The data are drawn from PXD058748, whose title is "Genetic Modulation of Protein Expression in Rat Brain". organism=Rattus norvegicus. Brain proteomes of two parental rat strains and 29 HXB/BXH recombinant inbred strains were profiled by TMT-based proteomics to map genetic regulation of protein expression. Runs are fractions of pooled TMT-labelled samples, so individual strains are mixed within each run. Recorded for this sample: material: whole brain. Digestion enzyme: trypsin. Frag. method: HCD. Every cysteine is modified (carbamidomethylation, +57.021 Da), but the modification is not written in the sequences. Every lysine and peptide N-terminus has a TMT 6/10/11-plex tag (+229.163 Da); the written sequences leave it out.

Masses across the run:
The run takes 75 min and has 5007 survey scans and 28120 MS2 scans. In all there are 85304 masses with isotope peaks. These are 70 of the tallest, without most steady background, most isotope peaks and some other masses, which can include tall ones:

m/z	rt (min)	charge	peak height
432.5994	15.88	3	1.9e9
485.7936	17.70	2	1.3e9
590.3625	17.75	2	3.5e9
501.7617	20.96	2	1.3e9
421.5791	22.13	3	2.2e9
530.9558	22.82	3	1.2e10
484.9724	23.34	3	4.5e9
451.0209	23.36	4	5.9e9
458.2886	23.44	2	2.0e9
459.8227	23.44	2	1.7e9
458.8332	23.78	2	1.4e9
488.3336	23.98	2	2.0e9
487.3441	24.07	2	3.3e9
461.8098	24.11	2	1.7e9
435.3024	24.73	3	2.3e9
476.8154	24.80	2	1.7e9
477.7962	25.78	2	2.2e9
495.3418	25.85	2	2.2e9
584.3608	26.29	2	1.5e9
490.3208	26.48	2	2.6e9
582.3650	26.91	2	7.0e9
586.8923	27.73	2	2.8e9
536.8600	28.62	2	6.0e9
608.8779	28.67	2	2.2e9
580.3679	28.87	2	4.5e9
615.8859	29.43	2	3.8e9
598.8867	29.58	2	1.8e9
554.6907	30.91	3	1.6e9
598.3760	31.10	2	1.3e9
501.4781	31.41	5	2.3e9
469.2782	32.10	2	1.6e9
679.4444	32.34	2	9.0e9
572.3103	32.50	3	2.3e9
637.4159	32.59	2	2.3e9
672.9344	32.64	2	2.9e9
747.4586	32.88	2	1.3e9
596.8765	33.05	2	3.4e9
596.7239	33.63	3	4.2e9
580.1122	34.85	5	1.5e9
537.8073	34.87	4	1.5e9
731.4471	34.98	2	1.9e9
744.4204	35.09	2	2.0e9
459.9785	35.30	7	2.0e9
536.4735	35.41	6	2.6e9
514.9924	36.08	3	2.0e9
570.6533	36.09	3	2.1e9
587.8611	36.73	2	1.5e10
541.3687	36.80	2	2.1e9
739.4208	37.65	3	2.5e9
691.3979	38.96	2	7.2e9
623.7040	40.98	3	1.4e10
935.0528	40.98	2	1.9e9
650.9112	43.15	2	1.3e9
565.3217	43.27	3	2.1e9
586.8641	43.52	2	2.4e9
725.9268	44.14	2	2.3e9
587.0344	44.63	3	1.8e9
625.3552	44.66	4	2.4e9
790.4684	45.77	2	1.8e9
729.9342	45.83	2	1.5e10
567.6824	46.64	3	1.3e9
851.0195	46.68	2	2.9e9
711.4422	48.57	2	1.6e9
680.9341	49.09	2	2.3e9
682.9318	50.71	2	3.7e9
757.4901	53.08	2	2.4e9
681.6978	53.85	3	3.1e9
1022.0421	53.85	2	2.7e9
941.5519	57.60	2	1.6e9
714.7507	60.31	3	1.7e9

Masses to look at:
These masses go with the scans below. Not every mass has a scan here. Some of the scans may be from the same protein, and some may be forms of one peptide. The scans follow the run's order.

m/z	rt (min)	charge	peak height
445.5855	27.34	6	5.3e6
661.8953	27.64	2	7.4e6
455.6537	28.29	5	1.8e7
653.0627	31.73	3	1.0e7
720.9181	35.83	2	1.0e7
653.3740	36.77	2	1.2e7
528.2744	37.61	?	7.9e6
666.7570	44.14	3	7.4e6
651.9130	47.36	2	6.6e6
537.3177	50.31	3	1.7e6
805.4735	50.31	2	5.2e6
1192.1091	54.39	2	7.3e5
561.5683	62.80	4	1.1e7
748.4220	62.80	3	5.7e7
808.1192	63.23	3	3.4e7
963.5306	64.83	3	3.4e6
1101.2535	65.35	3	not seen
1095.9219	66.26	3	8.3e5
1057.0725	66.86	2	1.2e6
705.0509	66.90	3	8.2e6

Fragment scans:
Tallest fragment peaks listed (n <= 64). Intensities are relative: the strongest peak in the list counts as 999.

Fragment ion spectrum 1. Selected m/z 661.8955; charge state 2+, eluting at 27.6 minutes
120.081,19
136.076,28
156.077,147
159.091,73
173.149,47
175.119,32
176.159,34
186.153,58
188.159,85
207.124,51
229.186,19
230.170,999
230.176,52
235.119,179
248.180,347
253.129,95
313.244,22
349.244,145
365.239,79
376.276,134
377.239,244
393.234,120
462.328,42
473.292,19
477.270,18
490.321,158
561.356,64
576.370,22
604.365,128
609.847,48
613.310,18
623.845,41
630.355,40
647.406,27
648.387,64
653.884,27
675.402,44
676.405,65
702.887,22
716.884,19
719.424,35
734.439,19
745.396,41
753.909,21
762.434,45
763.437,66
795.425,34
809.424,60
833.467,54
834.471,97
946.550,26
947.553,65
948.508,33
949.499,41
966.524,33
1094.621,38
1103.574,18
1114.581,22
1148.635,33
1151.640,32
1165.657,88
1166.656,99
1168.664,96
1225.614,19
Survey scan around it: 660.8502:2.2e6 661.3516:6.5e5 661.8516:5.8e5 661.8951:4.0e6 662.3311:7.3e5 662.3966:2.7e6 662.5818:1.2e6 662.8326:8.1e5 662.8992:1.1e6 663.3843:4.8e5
Matched peaks: 376.276 is y1 | 561.356 is y3 | 648.387 is y4 | 719.424 is y5 | 946.550 is y7 | 377.239 is b1 | 490.321 is b2 | 604.365 is b3 | 675.402 is b4 | 762.434 is b5 | 833.467 is b6 | 473.292 is y2-NH3 | 349.244 is a1 | 462.328 is a2 | 576.370 is a3 | 647.406 is a4 | 734.439 is a5 | 120.081 is immonium F | 230.170 is cleaved tag
Peptide candidates: {"FLNASANK": "99%"}
From: PH domain leucine-rich repeat protein phosphatase 1 (Phlpp1, Q9WTR8)

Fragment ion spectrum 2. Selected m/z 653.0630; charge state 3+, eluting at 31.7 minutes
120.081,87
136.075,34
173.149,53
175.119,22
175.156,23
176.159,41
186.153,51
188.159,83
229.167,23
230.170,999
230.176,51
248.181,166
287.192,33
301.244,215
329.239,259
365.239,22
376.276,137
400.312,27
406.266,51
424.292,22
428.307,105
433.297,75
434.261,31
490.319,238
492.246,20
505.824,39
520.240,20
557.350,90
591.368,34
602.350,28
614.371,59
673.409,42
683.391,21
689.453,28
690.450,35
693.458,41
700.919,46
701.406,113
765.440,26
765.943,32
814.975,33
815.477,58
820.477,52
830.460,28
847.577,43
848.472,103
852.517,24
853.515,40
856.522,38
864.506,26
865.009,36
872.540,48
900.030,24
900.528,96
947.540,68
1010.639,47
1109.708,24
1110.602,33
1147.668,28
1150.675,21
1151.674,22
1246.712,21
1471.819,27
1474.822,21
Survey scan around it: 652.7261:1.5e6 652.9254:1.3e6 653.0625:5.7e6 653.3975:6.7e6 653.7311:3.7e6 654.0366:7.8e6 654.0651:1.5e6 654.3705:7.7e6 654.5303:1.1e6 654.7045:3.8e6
Matched peaks: 376.276 is y1 | 433.297 is y2 | 490.319 is y3 | 847.577 is y4 | 424.292 is y4 2+ | 1010.639 is y5 | 505.824 is y5 2+ | 1109.708 is y6 | 700.919 is y9 2+ | 765.440 is y10 2+ | 814.975 is y11 2+ | 329.239 is b1 | 428.307 is b2 | 557.350 is b3 | 614.371 is b4 | 701.406 is b5 | 848.472 is b6 | 947.540 is b7 | 1110.602 is b8 | 683.391 is b5-H2O | 830.460 is b6-H2O | 301.244 is a1 | 400.312 is a2 | 673.409 is a5 | 820.477 is a6 | 120.081 is immonium F | 136.075 is immonium Y | 230.170 is cleaved tag | 765.943 is y10 2+ isotope | 815.477 is y11 2+ isotope
Peptide candidates: {"VVEGSFVYKGGK": "99%"}
From: Rab GDP dissociation inhibitor alpha (Gdi1, P50398)

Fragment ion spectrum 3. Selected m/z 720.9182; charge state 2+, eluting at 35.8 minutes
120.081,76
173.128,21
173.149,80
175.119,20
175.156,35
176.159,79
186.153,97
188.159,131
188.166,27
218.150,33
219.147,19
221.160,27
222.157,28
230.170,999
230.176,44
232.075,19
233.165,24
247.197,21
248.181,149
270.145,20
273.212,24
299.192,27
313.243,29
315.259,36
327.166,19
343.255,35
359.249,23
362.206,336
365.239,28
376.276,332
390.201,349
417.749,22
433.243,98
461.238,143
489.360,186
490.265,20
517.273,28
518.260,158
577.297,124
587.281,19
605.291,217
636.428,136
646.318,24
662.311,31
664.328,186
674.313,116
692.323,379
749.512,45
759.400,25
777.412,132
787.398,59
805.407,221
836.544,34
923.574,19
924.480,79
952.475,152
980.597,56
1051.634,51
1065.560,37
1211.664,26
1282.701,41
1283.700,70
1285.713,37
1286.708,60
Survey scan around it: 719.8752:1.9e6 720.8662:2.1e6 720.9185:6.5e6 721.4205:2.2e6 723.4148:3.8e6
Matched peaks: 376.276 is y1 | 489.360 is y2 | 636.428 is y3 | 749.512 is y4 | 836.544 is y5 | 923.574 is y6 | 980.597 is y7 | 1051.634 is y8 | 390.201 is b1 | 461.238 is b2 | 518.260 is b3 | 605.291 is b4 | 692.323 is b5 | 805.407 is b6 | 952.475 is b7 | 1065.560 is b8 | 359.249 is y1-NH3 | 587.281 is b4-H2O | 674.313 is b5-H2O | 787.398 is b6-H2O | 362.206 is a1 | 433.243 is a2 | 490.265 is a3 | 577.297 is a4 | 664.328 is a5 | 777.412 is a6 | 924.480 is a7 | 120.081 is immonium F | 230.170 is cleaved tag
Peptide candidates: {"CAGSSLFLK": "99%"}
From: ATP-binding cassette, subfamily A (ABC1), member 8a (Abca8a, D3ZCF8)

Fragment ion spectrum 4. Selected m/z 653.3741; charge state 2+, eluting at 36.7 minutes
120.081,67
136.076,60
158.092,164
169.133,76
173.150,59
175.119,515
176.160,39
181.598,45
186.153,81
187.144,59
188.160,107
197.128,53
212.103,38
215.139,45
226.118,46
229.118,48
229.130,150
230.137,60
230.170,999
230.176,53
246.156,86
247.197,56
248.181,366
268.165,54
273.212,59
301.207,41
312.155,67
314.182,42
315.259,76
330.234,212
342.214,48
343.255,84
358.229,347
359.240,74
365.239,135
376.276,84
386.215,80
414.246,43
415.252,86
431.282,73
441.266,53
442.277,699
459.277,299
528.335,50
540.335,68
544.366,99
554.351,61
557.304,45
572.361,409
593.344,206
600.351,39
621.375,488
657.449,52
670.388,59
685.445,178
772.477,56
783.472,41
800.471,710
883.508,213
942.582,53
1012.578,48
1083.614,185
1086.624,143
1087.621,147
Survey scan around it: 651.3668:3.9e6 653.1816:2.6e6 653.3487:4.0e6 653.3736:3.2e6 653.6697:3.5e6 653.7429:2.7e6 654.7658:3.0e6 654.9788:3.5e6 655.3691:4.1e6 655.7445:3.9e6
Matched peaks: 175.119 is y1 | 246.156 is y2 | 359.240 is y3 | 358.229 is b1 | 459.277 is b2 | 572.361 is b3 | 685.445 is b4 | 800.471 is b5 | 158.092 is y1-NH3 | 229.130 is y2-NH3 | 342.214 is y3-NH3 | 442.277 is y4-CH4SO | 557.304 is y5-CH4SO | 670.388 is y6-CH4SO | 783.472 is y7-CH4SO | 441.266 is b2-H2O | 554.351 is b3-H2O | 883.508 is b6-CH4SO | 330.234 is a1 | 431.282 is a2 | 544.366 is a3 | 657.449 is a4 | 772.477 is a5 | 621.375 is parent-CH4SO 2+ | 230.170 is cleaved tag
Peptide candidates: {"QTLLDM[+15.9949]IAR": "99%"}
From: Cullin-3 (Cul3, B5DF89)

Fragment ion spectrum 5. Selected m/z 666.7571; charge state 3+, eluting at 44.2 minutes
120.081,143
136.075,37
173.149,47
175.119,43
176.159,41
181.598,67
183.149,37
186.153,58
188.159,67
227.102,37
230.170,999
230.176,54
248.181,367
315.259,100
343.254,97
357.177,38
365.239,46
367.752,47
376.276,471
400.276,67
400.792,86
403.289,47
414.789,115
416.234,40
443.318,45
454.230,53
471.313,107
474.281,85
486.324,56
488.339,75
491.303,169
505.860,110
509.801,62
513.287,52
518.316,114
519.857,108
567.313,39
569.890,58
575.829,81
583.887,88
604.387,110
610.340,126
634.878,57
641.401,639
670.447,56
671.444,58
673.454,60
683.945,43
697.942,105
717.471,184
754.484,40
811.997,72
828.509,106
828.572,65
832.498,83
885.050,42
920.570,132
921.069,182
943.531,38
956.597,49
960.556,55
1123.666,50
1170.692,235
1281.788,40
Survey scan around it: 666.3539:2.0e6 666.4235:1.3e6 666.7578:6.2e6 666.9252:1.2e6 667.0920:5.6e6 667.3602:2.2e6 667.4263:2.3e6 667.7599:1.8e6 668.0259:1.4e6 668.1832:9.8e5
Matched peaks: 376.276 is y1 | 491.303 is y2 | 604.387 is y3 | 717.471 is y4 | 832.498 is y5 | 960.556 is y6 | 1170.692 is y8 | 828.509 is y11 2+ | 343.254 is b1 | 400.276 is b2 | 471.313 is b3 | 828.572 is b4 | 414.789 is b4 2+ | 519.857 is b6 2+ | 583.887 is b7 2+ | 1281.788 is b8 | 641.401 is b8 2+ | 697.942 is b9 2+ | 754.484 is b10 2+ | 811.997 is b11 2+ | 474.281 is y2-NH3 | 943.531 is y6-NH3 | 315.259 is a1 | 443.318 is a3 | 357.177 is LQD internal | 454.230 is PLQD internal | 486.324 is GAK internal | 567.313 is PLQDL internal | 230.170 is cleaved tag
Peptide candidates: {"LGAKPLQDLIDK": "99%"}
From: endothelin-converting enzyme 1 (Ece2, A0A8I6ATJ1)

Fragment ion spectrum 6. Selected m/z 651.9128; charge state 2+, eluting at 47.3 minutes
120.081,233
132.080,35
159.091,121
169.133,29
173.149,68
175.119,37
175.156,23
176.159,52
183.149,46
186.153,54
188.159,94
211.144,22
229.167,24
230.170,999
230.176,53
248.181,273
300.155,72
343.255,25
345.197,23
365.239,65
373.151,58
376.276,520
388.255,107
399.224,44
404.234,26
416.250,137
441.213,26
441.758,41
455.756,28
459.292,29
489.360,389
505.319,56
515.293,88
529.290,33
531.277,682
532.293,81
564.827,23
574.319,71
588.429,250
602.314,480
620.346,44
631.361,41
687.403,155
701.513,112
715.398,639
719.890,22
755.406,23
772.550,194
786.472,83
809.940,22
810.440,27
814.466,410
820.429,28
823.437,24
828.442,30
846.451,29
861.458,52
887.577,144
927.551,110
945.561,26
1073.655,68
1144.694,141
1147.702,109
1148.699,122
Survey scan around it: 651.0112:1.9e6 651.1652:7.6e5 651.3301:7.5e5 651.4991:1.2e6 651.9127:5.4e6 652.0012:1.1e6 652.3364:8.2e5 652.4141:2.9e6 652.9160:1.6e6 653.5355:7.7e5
Matched peaks: 376.276 is y1 | 489.360 is y2 | 588.429 is y3 | 701.513 is y4 | 772.550 is y5 | 887.577 is y6 | 416.250 is b1 | 531.277 is b2 | 602.314 is b3 | 715.398 is b4 | 814.466 is b5 | 927.551 is b6 | 388.255 is a1 | 574.319 is a3 | 687.403 is a4 | 786.472 is a5 | 300.155 is DAL internal | 399.224 is DALV internal | 159.091 is immonium W | 230.170 is cleaved tag
Peptide candidates: {"WDALVIK": "80%", "WDALVLK": "20%"}
The I/L forms fit the peaks equally well.
From: StAR-related lipid transfer protein 7, mitochondrial (Stard7, A0A8I6ATX5)

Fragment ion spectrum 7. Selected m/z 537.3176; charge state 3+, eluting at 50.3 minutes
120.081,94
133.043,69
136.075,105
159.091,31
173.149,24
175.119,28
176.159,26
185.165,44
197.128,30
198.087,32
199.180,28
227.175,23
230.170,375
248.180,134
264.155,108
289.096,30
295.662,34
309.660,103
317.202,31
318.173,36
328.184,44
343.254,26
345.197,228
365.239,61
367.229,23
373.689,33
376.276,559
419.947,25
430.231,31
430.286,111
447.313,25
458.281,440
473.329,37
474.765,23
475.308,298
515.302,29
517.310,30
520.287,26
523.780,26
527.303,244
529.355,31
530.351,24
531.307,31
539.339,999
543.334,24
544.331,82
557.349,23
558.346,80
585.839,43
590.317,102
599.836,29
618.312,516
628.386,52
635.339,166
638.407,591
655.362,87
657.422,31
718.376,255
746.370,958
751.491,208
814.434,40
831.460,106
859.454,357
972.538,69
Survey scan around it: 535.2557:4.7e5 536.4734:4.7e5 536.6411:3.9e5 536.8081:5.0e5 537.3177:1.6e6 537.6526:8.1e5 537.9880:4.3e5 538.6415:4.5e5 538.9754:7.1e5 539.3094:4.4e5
Matched peaks: 376.276 is y1 | 539.339 is y2 | 638.407 is y3 | 751.491 is y4 | 345.197 is b1 | 458.281 is b2 | 618.312 is b3 | 746.370 is b4 | 859.454 is b5 | 972.538 is b6 | 317.202 is a1 | 430.286 is a2 | 590.317 is a3 | 718.376 is a4 | 831.460 is a5 | 199.180 is LL-CO internal | 227.175 is LL internal | 289.096 is CQ internal | 133.043 is immonium C(cam) | 136.075 is immonium Y | 230.170 is cleaved tag
Peptide candidates: {"DLCQLLVYK": "99%"}
From: Growth factor receptor-bound protein 10 (Grb10, P0CE43)

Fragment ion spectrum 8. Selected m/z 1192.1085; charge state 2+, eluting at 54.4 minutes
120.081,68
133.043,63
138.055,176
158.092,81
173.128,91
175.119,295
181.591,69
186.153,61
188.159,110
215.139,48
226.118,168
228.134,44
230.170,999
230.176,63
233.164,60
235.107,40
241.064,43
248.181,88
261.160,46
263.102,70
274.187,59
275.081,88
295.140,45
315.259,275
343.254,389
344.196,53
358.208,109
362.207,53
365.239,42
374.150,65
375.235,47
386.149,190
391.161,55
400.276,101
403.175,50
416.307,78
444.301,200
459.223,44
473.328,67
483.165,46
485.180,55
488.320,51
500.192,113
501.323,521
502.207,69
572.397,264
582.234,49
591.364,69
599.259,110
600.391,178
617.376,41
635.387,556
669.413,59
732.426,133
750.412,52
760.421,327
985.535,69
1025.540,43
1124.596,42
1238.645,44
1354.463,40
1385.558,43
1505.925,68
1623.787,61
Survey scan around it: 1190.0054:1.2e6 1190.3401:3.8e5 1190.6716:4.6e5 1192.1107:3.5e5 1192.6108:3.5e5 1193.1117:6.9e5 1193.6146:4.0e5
Matched peaks: 175.119 is y1 | 274.187 is y2 | 375.235 is y3 | 488.320 is y4 | 635.387 is y5 | 750.412 is y6 | 1025.540 is y8 | 1238.645 is y10 | 1623.787 is y13 | 343.254 is b1 | 444.301 is b2 | 501.323 is b3 | 600.391 is b4 | 760.421 is b5 | 985.535 is b7 | 158.092 is y1-NH3 | 358.208 is y3-NH3 | 617.376 is y5-H2O | 315.259 is a1 | 416.307 is a2 | 473.328 is a3 | 572.397 is a4 | 732.426 is a5 | 215.139 is LT internal | 226.118 is PQ internal | 228.134 is VQ internal | 233.164 is FL-CO internal | 235.107 is FD-CO internal | 261.160 is FL internal | 263.102 is FD internal | 275.081 is CN internal | 344.196 is FLT-H2O internal | 362.207 is FLT internal | 374.150 is CNV internal | 386.149 is CPQ internal | 391.161 is QFD internal | 500.192 is PQCN internal | 502.207 is QCNV internal | 599.259 is PQCNV internal | 120.081 is immonium F | 133.043 is immonium C(cam) | 230.170 is cleaved tag
Peptide candidates: {"LTGVCPQCNVQFDFLTVR": "99%"}
From: ATP-binding cassette, subfamily A (ABC1), member 8a (Abca8a, D3ZCF8)

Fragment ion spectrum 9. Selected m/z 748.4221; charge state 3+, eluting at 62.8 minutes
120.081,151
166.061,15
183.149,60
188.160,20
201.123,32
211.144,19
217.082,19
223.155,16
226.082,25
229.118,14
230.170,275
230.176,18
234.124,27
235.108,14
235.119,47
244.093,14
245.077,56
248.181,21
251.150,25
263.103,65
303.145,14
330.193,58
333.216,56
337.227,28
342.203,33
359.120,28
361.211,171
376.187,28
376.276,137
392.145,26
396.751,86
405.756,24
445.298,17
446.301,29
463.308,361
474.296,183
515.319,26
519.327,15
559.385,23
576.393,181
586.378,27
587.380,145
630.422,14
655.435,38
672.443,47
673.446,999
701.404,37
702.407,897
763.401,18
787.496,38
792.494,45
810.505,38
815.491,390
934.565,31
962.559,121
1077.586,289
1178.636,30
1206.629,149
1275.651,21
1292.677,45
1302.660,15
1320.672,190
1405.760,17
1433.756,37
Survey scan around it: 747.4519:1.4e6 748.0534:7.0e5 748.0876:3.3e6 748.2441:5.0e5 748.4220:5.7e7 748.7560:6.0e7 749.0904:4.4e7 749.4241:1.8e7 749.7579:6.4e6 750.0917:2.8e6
Matched peaks: 376.276 is y1 | 463.308 is y2 | 576.393 is y3 | 673.446 is y4 | 337.227 is y4 2+ | 810.505 is y5 | 405.756 is y5 2+ | 361.211 is b1 | 474.296 is b2 | 587.380 is b3 | 702.407 is b4 | 815.491 is b5 | 962.559 is b6 | 1077.586 is b7 | 1206.629 is b8 | 1320.672 is b9 | 1433.756 is b10 | 445.298 is y2-H2O | 223.155 is y2-H2O 2+ | 655.435 is y4-H2O | 792.494 is y5-H2O | 396.751 is y5-H2O 2+ | 1302.660 is b9-H2O | 333.216 is a1 | 446.301 is a2 | 559.385 is a3 | 787.496 is a5 | 934.565 is a6 | 1178.636 is a8 | 1292.677 is a9 | 1405.760 is a10 | 183.149 is PL-CO internal | 201.123 is LS internal | 211.144 is PL internal | 217.082 is DE-CO internal | 226.082 is EN-H2O internal | 229.118 is LD internal | 235.108 is FD-CO internal | 235.119 is HP internal | 244.093 is EN internal | 245.077 is DE internal | 251.150 is LH internal | 263.103 is FD internal | 342.203 is LLD internal | 359.120 is DEN internal | 376.187 is DIF internal | 392.145 is FDE internal | 120.081 is immonium F | 230.170 is cleaved tag
Peptide candidates: {"MLLDIFDENLHPLSK": "99%"}
From: Similar to 5730405I09Rik protein (Predicted), isoform CRA_b (RGD1565969_predicted, A6KPN3)

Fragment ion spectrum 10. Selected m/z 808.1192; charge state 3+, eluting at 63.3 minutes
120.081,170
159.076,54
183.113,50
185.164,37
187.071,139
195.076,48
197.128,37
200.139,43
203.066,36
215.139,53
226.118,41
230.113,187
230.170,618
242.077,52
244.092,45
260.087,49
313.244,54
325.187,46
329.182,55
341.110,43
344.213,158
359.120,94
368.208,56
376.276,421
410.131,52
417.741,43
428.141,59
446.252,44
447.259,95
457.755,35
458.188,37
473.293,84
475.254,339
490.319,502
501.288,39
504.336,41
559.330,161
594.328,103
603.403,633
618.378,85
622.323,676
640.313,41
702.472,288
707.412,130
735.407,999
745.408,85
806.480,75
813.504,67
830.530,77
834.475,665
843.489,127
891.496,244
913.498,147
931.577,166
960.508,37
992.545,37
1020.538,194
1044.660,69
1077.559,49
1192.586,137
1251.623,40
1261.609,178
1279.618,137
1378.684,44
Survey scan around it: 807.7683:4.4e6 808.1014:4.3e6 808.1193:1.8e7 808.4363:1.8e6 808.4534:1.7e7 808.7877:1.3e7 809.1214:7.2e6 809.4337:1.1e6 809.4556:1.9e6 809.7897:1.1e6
Matched peaks: 376.276 is y1 | 490.319 is y2 | 603.403 is y3 | 702.472 is y4 | 830.530 is y5 | 931.577 is y6 | 1044.660 is y7 | 344.213 is b1 | 475.254 is b2 | 622.323 is b3 | 735.407 is b4 | 834.475 is b5 | 891.496 is b6 | 1020.538 is b7 | 1077.559 is b8 | 1192.586 is b9 | 1279.618 is b10 | 1378.684 is b11 | 473.293 is y2-NH3 | 813.504 is y5-NH3 | 1261.609 is b10-H2O | 447.259 is a2 | 594.328 is a3 | 707.412 is a4 | 806.480 is a5 | 992.545 is a7 | 1251.623 is a10 | 159.076 is GE-CO internal | 187.071 is GE internal | 197.128 is IT-H2O internal | 203.066 is DS internal | 215.139 is IT internal | 230.113 is TQ internal | 242.077 is GDS-H2O internal | 244.092 is GEG internal | 260.087 is GDS internal | 329.182 is TQV internal | 359.120 is GEGD internal | 120.081 is immonium F | 230.170 is cleaved tag
Peptide candidates: {"NMFLVGEGDSVITQVLNK": "99%"}
From: PC4 and SFRS1-interacting protein (Psip1, Q812D1)

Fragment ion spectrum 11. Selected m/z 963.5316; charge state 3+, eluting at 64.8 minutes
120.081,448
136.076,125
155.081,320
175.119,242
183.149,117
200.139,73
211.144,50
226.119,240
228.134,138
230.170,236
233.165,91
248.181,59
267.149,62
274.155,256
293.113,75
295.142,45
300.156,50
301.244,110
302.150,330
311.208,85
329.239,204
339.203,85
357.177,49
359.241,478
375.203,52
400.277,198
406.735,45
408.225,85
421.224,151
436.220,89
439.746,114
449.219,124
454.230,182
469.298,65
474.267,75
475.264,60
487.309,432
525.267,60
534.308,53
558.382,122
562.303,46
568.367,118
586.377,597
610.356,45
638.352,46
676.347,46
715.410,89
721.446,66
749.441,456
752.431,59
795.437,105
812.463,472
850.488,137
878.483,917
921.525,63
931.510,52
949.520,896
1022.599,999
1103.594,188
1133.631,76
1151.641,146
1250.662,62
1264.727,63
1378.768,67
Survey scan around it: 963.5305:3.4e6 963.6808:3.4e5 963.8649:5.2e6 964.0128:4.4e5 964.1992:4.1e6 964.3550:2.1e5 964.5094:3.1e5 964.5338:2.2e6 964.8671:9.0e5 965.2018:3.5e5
Matched peaks: 175.119 is y1 | 359.241 is y3 | 474.267 is y4 | 715.410 is y7 | 812.463 is y8 | 406.735 is y8 2+ | 1022.599 is y10 | 1151.641 is y11 | 1264.727 is y12 | 1378.768 is y13 | 329.239 is b1 | 400.277 is b2 | 487.309 is b3 | 586.377 is b4 | 749.441 is b5 | 878.483 is b6 | 949.520 is b7 | 1103.594 is b9 | 1250.662 is b10 | 795.437 is y8-NH3 | 1133.631 is y11-H2O | 469.298 is b3-H2O | 568.367 is b4-H2O | 931.510 is b7-H2O | 301.244 is a1 | 558.382 is a4 | 721.446 is a5 | 850.488 is a6 | 921.525 is a7 | 155.081 is PG internal | 183.149 is PI-CO internal | 200.139 is LN-CO internal | 211.144 is PI internal | 226.119 is APG internal | 228.134 is LN internal | 267.149 is FF-CO internal | 293.113 is YE internal | 295.142 is FF internal | 300.156 is ALD internal | 302.150 is PGF internal | 339.203 is IPGA internal | 357.177 is NLE internal | 375.203 is FLN internal | 408.225 is FFL internal | 449.219 is PGFF internal | 454.230 is NLEP internal | 525.267 is PGALDA internal | 562.303 is PGFFL internal | 676.347 is PGFFLN internal | 120.081 is immonium F | 136.076 is immonium Y | 230.170 is cleaved tag
Peptide candidates: {"VASVYEAPGFFLNLEPIPGALDALR": "99%"}
From: 5', 3'-nucleotidase, cytosolic (Nt5c, D3ZWR1)

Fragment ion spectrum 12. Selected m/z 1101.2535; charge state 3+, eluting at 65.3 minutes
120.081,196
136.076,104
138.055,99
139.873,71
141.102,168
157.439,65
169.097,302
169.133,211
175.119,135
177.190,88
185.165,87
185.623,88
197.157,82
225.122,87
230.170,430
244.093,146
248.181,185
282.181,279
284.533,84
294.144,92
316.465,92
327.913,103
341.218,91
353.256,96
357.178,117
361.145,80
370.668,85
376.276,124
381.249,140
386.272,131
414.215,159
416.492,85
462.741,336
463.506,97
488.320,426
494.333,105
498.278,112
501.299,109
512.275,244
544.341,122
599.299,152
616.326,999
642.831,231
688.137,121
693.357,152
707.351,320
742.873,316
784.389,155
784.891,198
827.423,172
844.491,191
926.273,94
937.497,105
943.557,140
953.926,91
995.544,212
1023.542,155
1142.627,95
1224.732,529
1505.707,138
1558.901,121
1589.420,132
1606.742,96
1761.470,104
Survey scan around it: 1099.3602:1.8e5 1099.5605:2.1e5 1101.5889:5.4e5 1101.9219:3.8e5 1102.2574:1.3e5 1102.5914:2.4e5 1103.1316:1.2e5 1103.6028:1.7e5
Matched peaks: 175.119 is y1 | 488.320 is y4 | 844.491 is y7 | 943.557 is y8 | 1224.732 is y11 | 386.272 is b1 | 501.299 is b2 | 616.326 is b3 | 827.423 is b5 | 414.215 is b5 2+ | 462.741 is b6 2+ | 1023.542 is b7 | 512.275 is b7 2+ | 642.831 is b9 2+ | 707.351 is b10 2+ | 742.873 is b11 2+ | 599.299 is b3-NH3 | 995.544 is a7 | 141.102 is PA-CO internal | 169.097 is PA internal | 244.093 is NE internal | 282.181 is PAI internal | 341.218 is VLQ internal | 357.178 is LQD internal | 381.249 is VPAI internal | 494.333 is PAIVL internal | 120.081 is immonium F | 230.170 is cleaved tag
Peptide candidates: {"RDDPNPVFNEAM[+15.9949]IFSVPAIVLQDLSLR": "99%"}
From: Synaptotagmin-12 (Syt12, P97610)

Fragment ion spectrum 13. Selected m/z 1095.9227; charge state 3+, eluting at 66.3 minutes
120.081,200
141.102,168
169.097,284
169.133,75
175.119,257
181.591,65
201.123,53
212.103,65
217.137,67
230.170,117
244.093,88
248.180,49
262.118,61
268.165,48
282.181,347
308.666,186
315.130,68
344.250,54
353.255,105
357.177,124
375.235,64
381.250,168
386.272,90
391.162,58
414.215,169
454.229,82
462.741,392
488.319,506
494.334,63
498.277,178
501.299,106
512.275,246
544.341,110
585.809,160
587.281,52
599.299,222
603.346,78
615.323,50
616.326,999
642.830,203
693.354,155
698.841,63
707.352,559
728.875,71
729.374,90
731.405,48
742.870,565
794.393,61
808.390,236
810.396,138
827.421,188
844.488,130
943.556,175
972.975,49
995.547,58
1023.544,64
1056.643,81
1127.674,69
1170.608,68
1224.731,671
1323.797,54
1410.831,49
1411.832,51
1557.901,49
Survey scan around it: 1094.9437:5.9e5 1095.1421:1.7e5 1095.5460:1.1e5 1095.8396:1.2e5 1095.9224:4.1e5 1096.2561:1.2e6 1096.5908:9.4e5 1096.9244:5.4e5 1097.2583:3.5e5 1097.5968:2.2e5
Compared with scan 12, the neutral mass is about 15.99 Da lighter. Shared peaks include that scan's b9 2+, b10 2+, b11 2+, y1, y4, y7, y8 and y11.
Matched peaks: 175.119 is y1 | 375.235 is y3 | 488.319 is y4 | 603.346 is y5 | 731.405 is y6 | 844.488 is y7 | 943.556 is y8 | 1056.643 is y9 | 1127.674 is y10 | 1224.731 is y11 | 1323.797 is y12 | 1410.831 is y13 | 1557.901 is y14 | 386.272 is b1 | 501.299 is b2 | 616.326 is b3 | 308.666 is b3 2+ | 827.421 is b5 | 414.215 is b5 2+ | 462.741 is b6 2+ | 1023.544 is b7 | 512.275 is b7 2+ | 1170.608 is b8 | 585.809 is b8 2+ | 642.830 is b9 2+ | 707.352 is b10 2+ | 742.870 is b11 2+ | 808.390 is b12 2+ | 599.299 is b3-NH3 | 810.396 is b5-NH3 | 454.229 is b6-NH3 2+ | 698.841 is b10-NH3 2+ | 972.975 is b15-H2O 2+ | 995.547 is a7 | 141.102 is PA-CO internal | 169.097 is PA internal | 201.123 is LS internal | 212.103 is PN internal | 244.093 is NE internal | 262.118 is FN internal | 268.165 is VPA internal | 282.181 is PAI internal | 315.130 is NEA internal | 357.177 is LQD internal | 381.250 is VPAI internal | 391.162 is FNE internal | 494.334 is PAIVL internal | 587.281 is PVFNE internal | 120.081 is immonium F | 230.170 is cleaved tag | 1411.832 is y13 isotope
Peptide candidates: {"RDDPNPVFNEAMIFSVPAIVLQDLSLR": "99%"}
From: Synaptotagmin-12 (Syt12, P97610)

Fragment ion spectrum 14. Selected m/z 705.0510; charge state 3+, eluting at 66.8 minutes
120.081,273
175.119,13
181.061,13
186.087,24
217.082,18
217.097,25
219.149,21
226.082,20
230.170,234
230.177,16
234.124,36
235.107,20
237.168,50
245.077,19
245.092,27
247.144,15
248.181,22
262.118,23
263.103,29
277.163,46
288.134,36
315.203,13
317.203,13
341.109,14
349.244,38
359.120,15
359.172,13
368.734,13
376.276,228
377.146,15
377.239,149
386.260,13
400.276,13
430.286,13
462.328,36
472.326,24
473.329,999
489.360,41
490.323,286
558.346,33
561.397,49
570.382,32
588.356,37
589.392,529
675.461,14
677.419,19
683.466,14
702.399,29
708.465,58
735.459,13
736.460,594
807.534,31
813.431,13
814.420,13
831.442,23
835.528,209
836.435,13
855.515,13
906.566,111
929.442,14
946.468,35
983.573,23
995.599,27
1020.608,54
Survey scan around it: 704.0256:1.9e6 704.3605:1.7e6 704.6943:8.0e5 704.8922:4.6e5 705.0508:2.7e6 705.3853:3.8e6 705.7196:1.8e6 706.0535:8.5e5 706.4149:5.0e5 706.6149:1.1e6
Matched peaks: 376.276 is y1 | 473.329 is y2 | 237.168 is y2 2+ | 588.356 is y3 | 702.399 is y4 | 831.442 is y5 | 946.468 is y6 | 377.239 is b1 | 490.323 is b2 | 589.392 is b3 | 736.460 is b4 | 835.528 is b5 | 906.566 is b6 | 1020.608 is b7 | 813.431 is y5-H2O | 814.420 is y5-NH3 | 929.442 is y6-NH3 | 349.244 is a1 | 462.328 is a2 | 561.397 is a3 | 708.465 is a4 | 807.534 is a5 | 186.087 is AN internal | 217.082 is DE-CO internal | 219.149 is VF-CO internal | 234.124 is NF-CO internal | 235.107 is FD-CO internal | 245.077 is DE internal | 247.144 is VF internal | 262.118 is NF internal | 263.103 is FD internal | 341.109 is DEN-H2O internal | 359.120 is DEN internal | 377.146 is NFD internal | 120.081 is immonium F | 230.170 is cleaved tag
Peptide candidates: {"FLVFVANFDENDPK": "99%"}
From: Rab GDP dissociation inhibitor alpha (Gdi1, P50398)

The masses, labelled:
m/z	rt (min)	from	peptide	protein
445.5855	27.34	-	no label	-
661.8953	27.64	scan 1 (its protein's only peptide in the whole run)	FLNASANK	Phlpp1 (rests on one peptide)
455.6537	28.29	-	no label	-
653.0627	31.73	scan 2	VVEGSFVYKGGK	Gdi1
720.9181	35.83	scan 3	CAGSSLFLK	Abca8a
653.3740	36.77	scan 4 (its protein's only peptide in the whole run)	QTLLDM[+15.9949]IAR	Cul3 (rests on one peptide)
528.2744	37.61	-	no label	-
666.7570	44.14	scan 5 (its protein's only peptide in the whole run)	LGAKPLQDLIDK	Ece2 (rests on one peptide)
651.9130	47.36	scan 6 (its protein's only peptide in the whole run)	WDALVIK (I or L uncertain)	Stard7 (rests on one peptide)
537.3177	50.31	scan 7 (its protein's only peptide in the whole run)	DLCQLLVYK	Grb10 (rests on one peptide)
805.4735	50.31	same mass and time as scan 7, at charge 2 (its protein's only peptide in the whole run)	DLCQLLVYK	Grb10 (rests on one peptide)
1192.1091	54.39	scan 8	LTGVCPQCNVQFDFLTVR	Abca8a
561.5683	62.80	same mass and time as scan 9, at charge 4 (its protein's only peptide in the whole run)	MLLDIFDENLHPLSK	Similar to 5730405I09Rik protein (Predicted), isoform CRA_b (A6KPN3) (rests on one peptide)
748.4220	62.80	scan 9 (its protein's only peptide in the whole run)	MLLDIFDENLHPLSK	Similar to 5730405I09Rik protein (Predicted), isoform CRA_b (A6KPN3) (rests on one peptide)
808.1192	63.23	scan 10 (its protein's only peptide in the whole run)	NMFLVGEGDSVITQVLNK	Psip1 (rests on one peptide)
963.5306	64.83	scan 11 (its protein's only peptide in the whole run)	VASVYEAPGFFLNLEPIPGALDALR	Nt5c (rests on one peptide)
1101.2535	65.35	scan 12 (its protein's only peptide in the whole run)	RDDPNPVFNEAM[+15.9949]IFSVPAIVLQDLSLR	Syt12 (rests on one peptide)
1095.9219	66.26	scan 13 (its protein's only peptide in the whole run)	RDDPNPVFNEAMIFSVPAIVLQDLSLR	Syt12 (rests on one peptide)
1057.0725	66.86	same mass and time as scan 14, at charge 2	FLVFVANFDENDPK	Gdi1
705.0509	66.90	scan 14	FLVFVANFDENDPK	Gdi1

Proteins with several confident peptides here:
- Scans 2 and 14: 2 peptides of Rab GDP dissociation inhibitor alpha (Gdi1, P50398). These scans cover residues 104-115 and 143-156 of its 447 residues.
- Scans 3 and 8: 2 peptides of ATP-binding cassette, subfamily A (ABC1), member 8a (Abca8a, D3ZCF8). These scans cover residues 565-582 and 699-707 of its 1624 residues.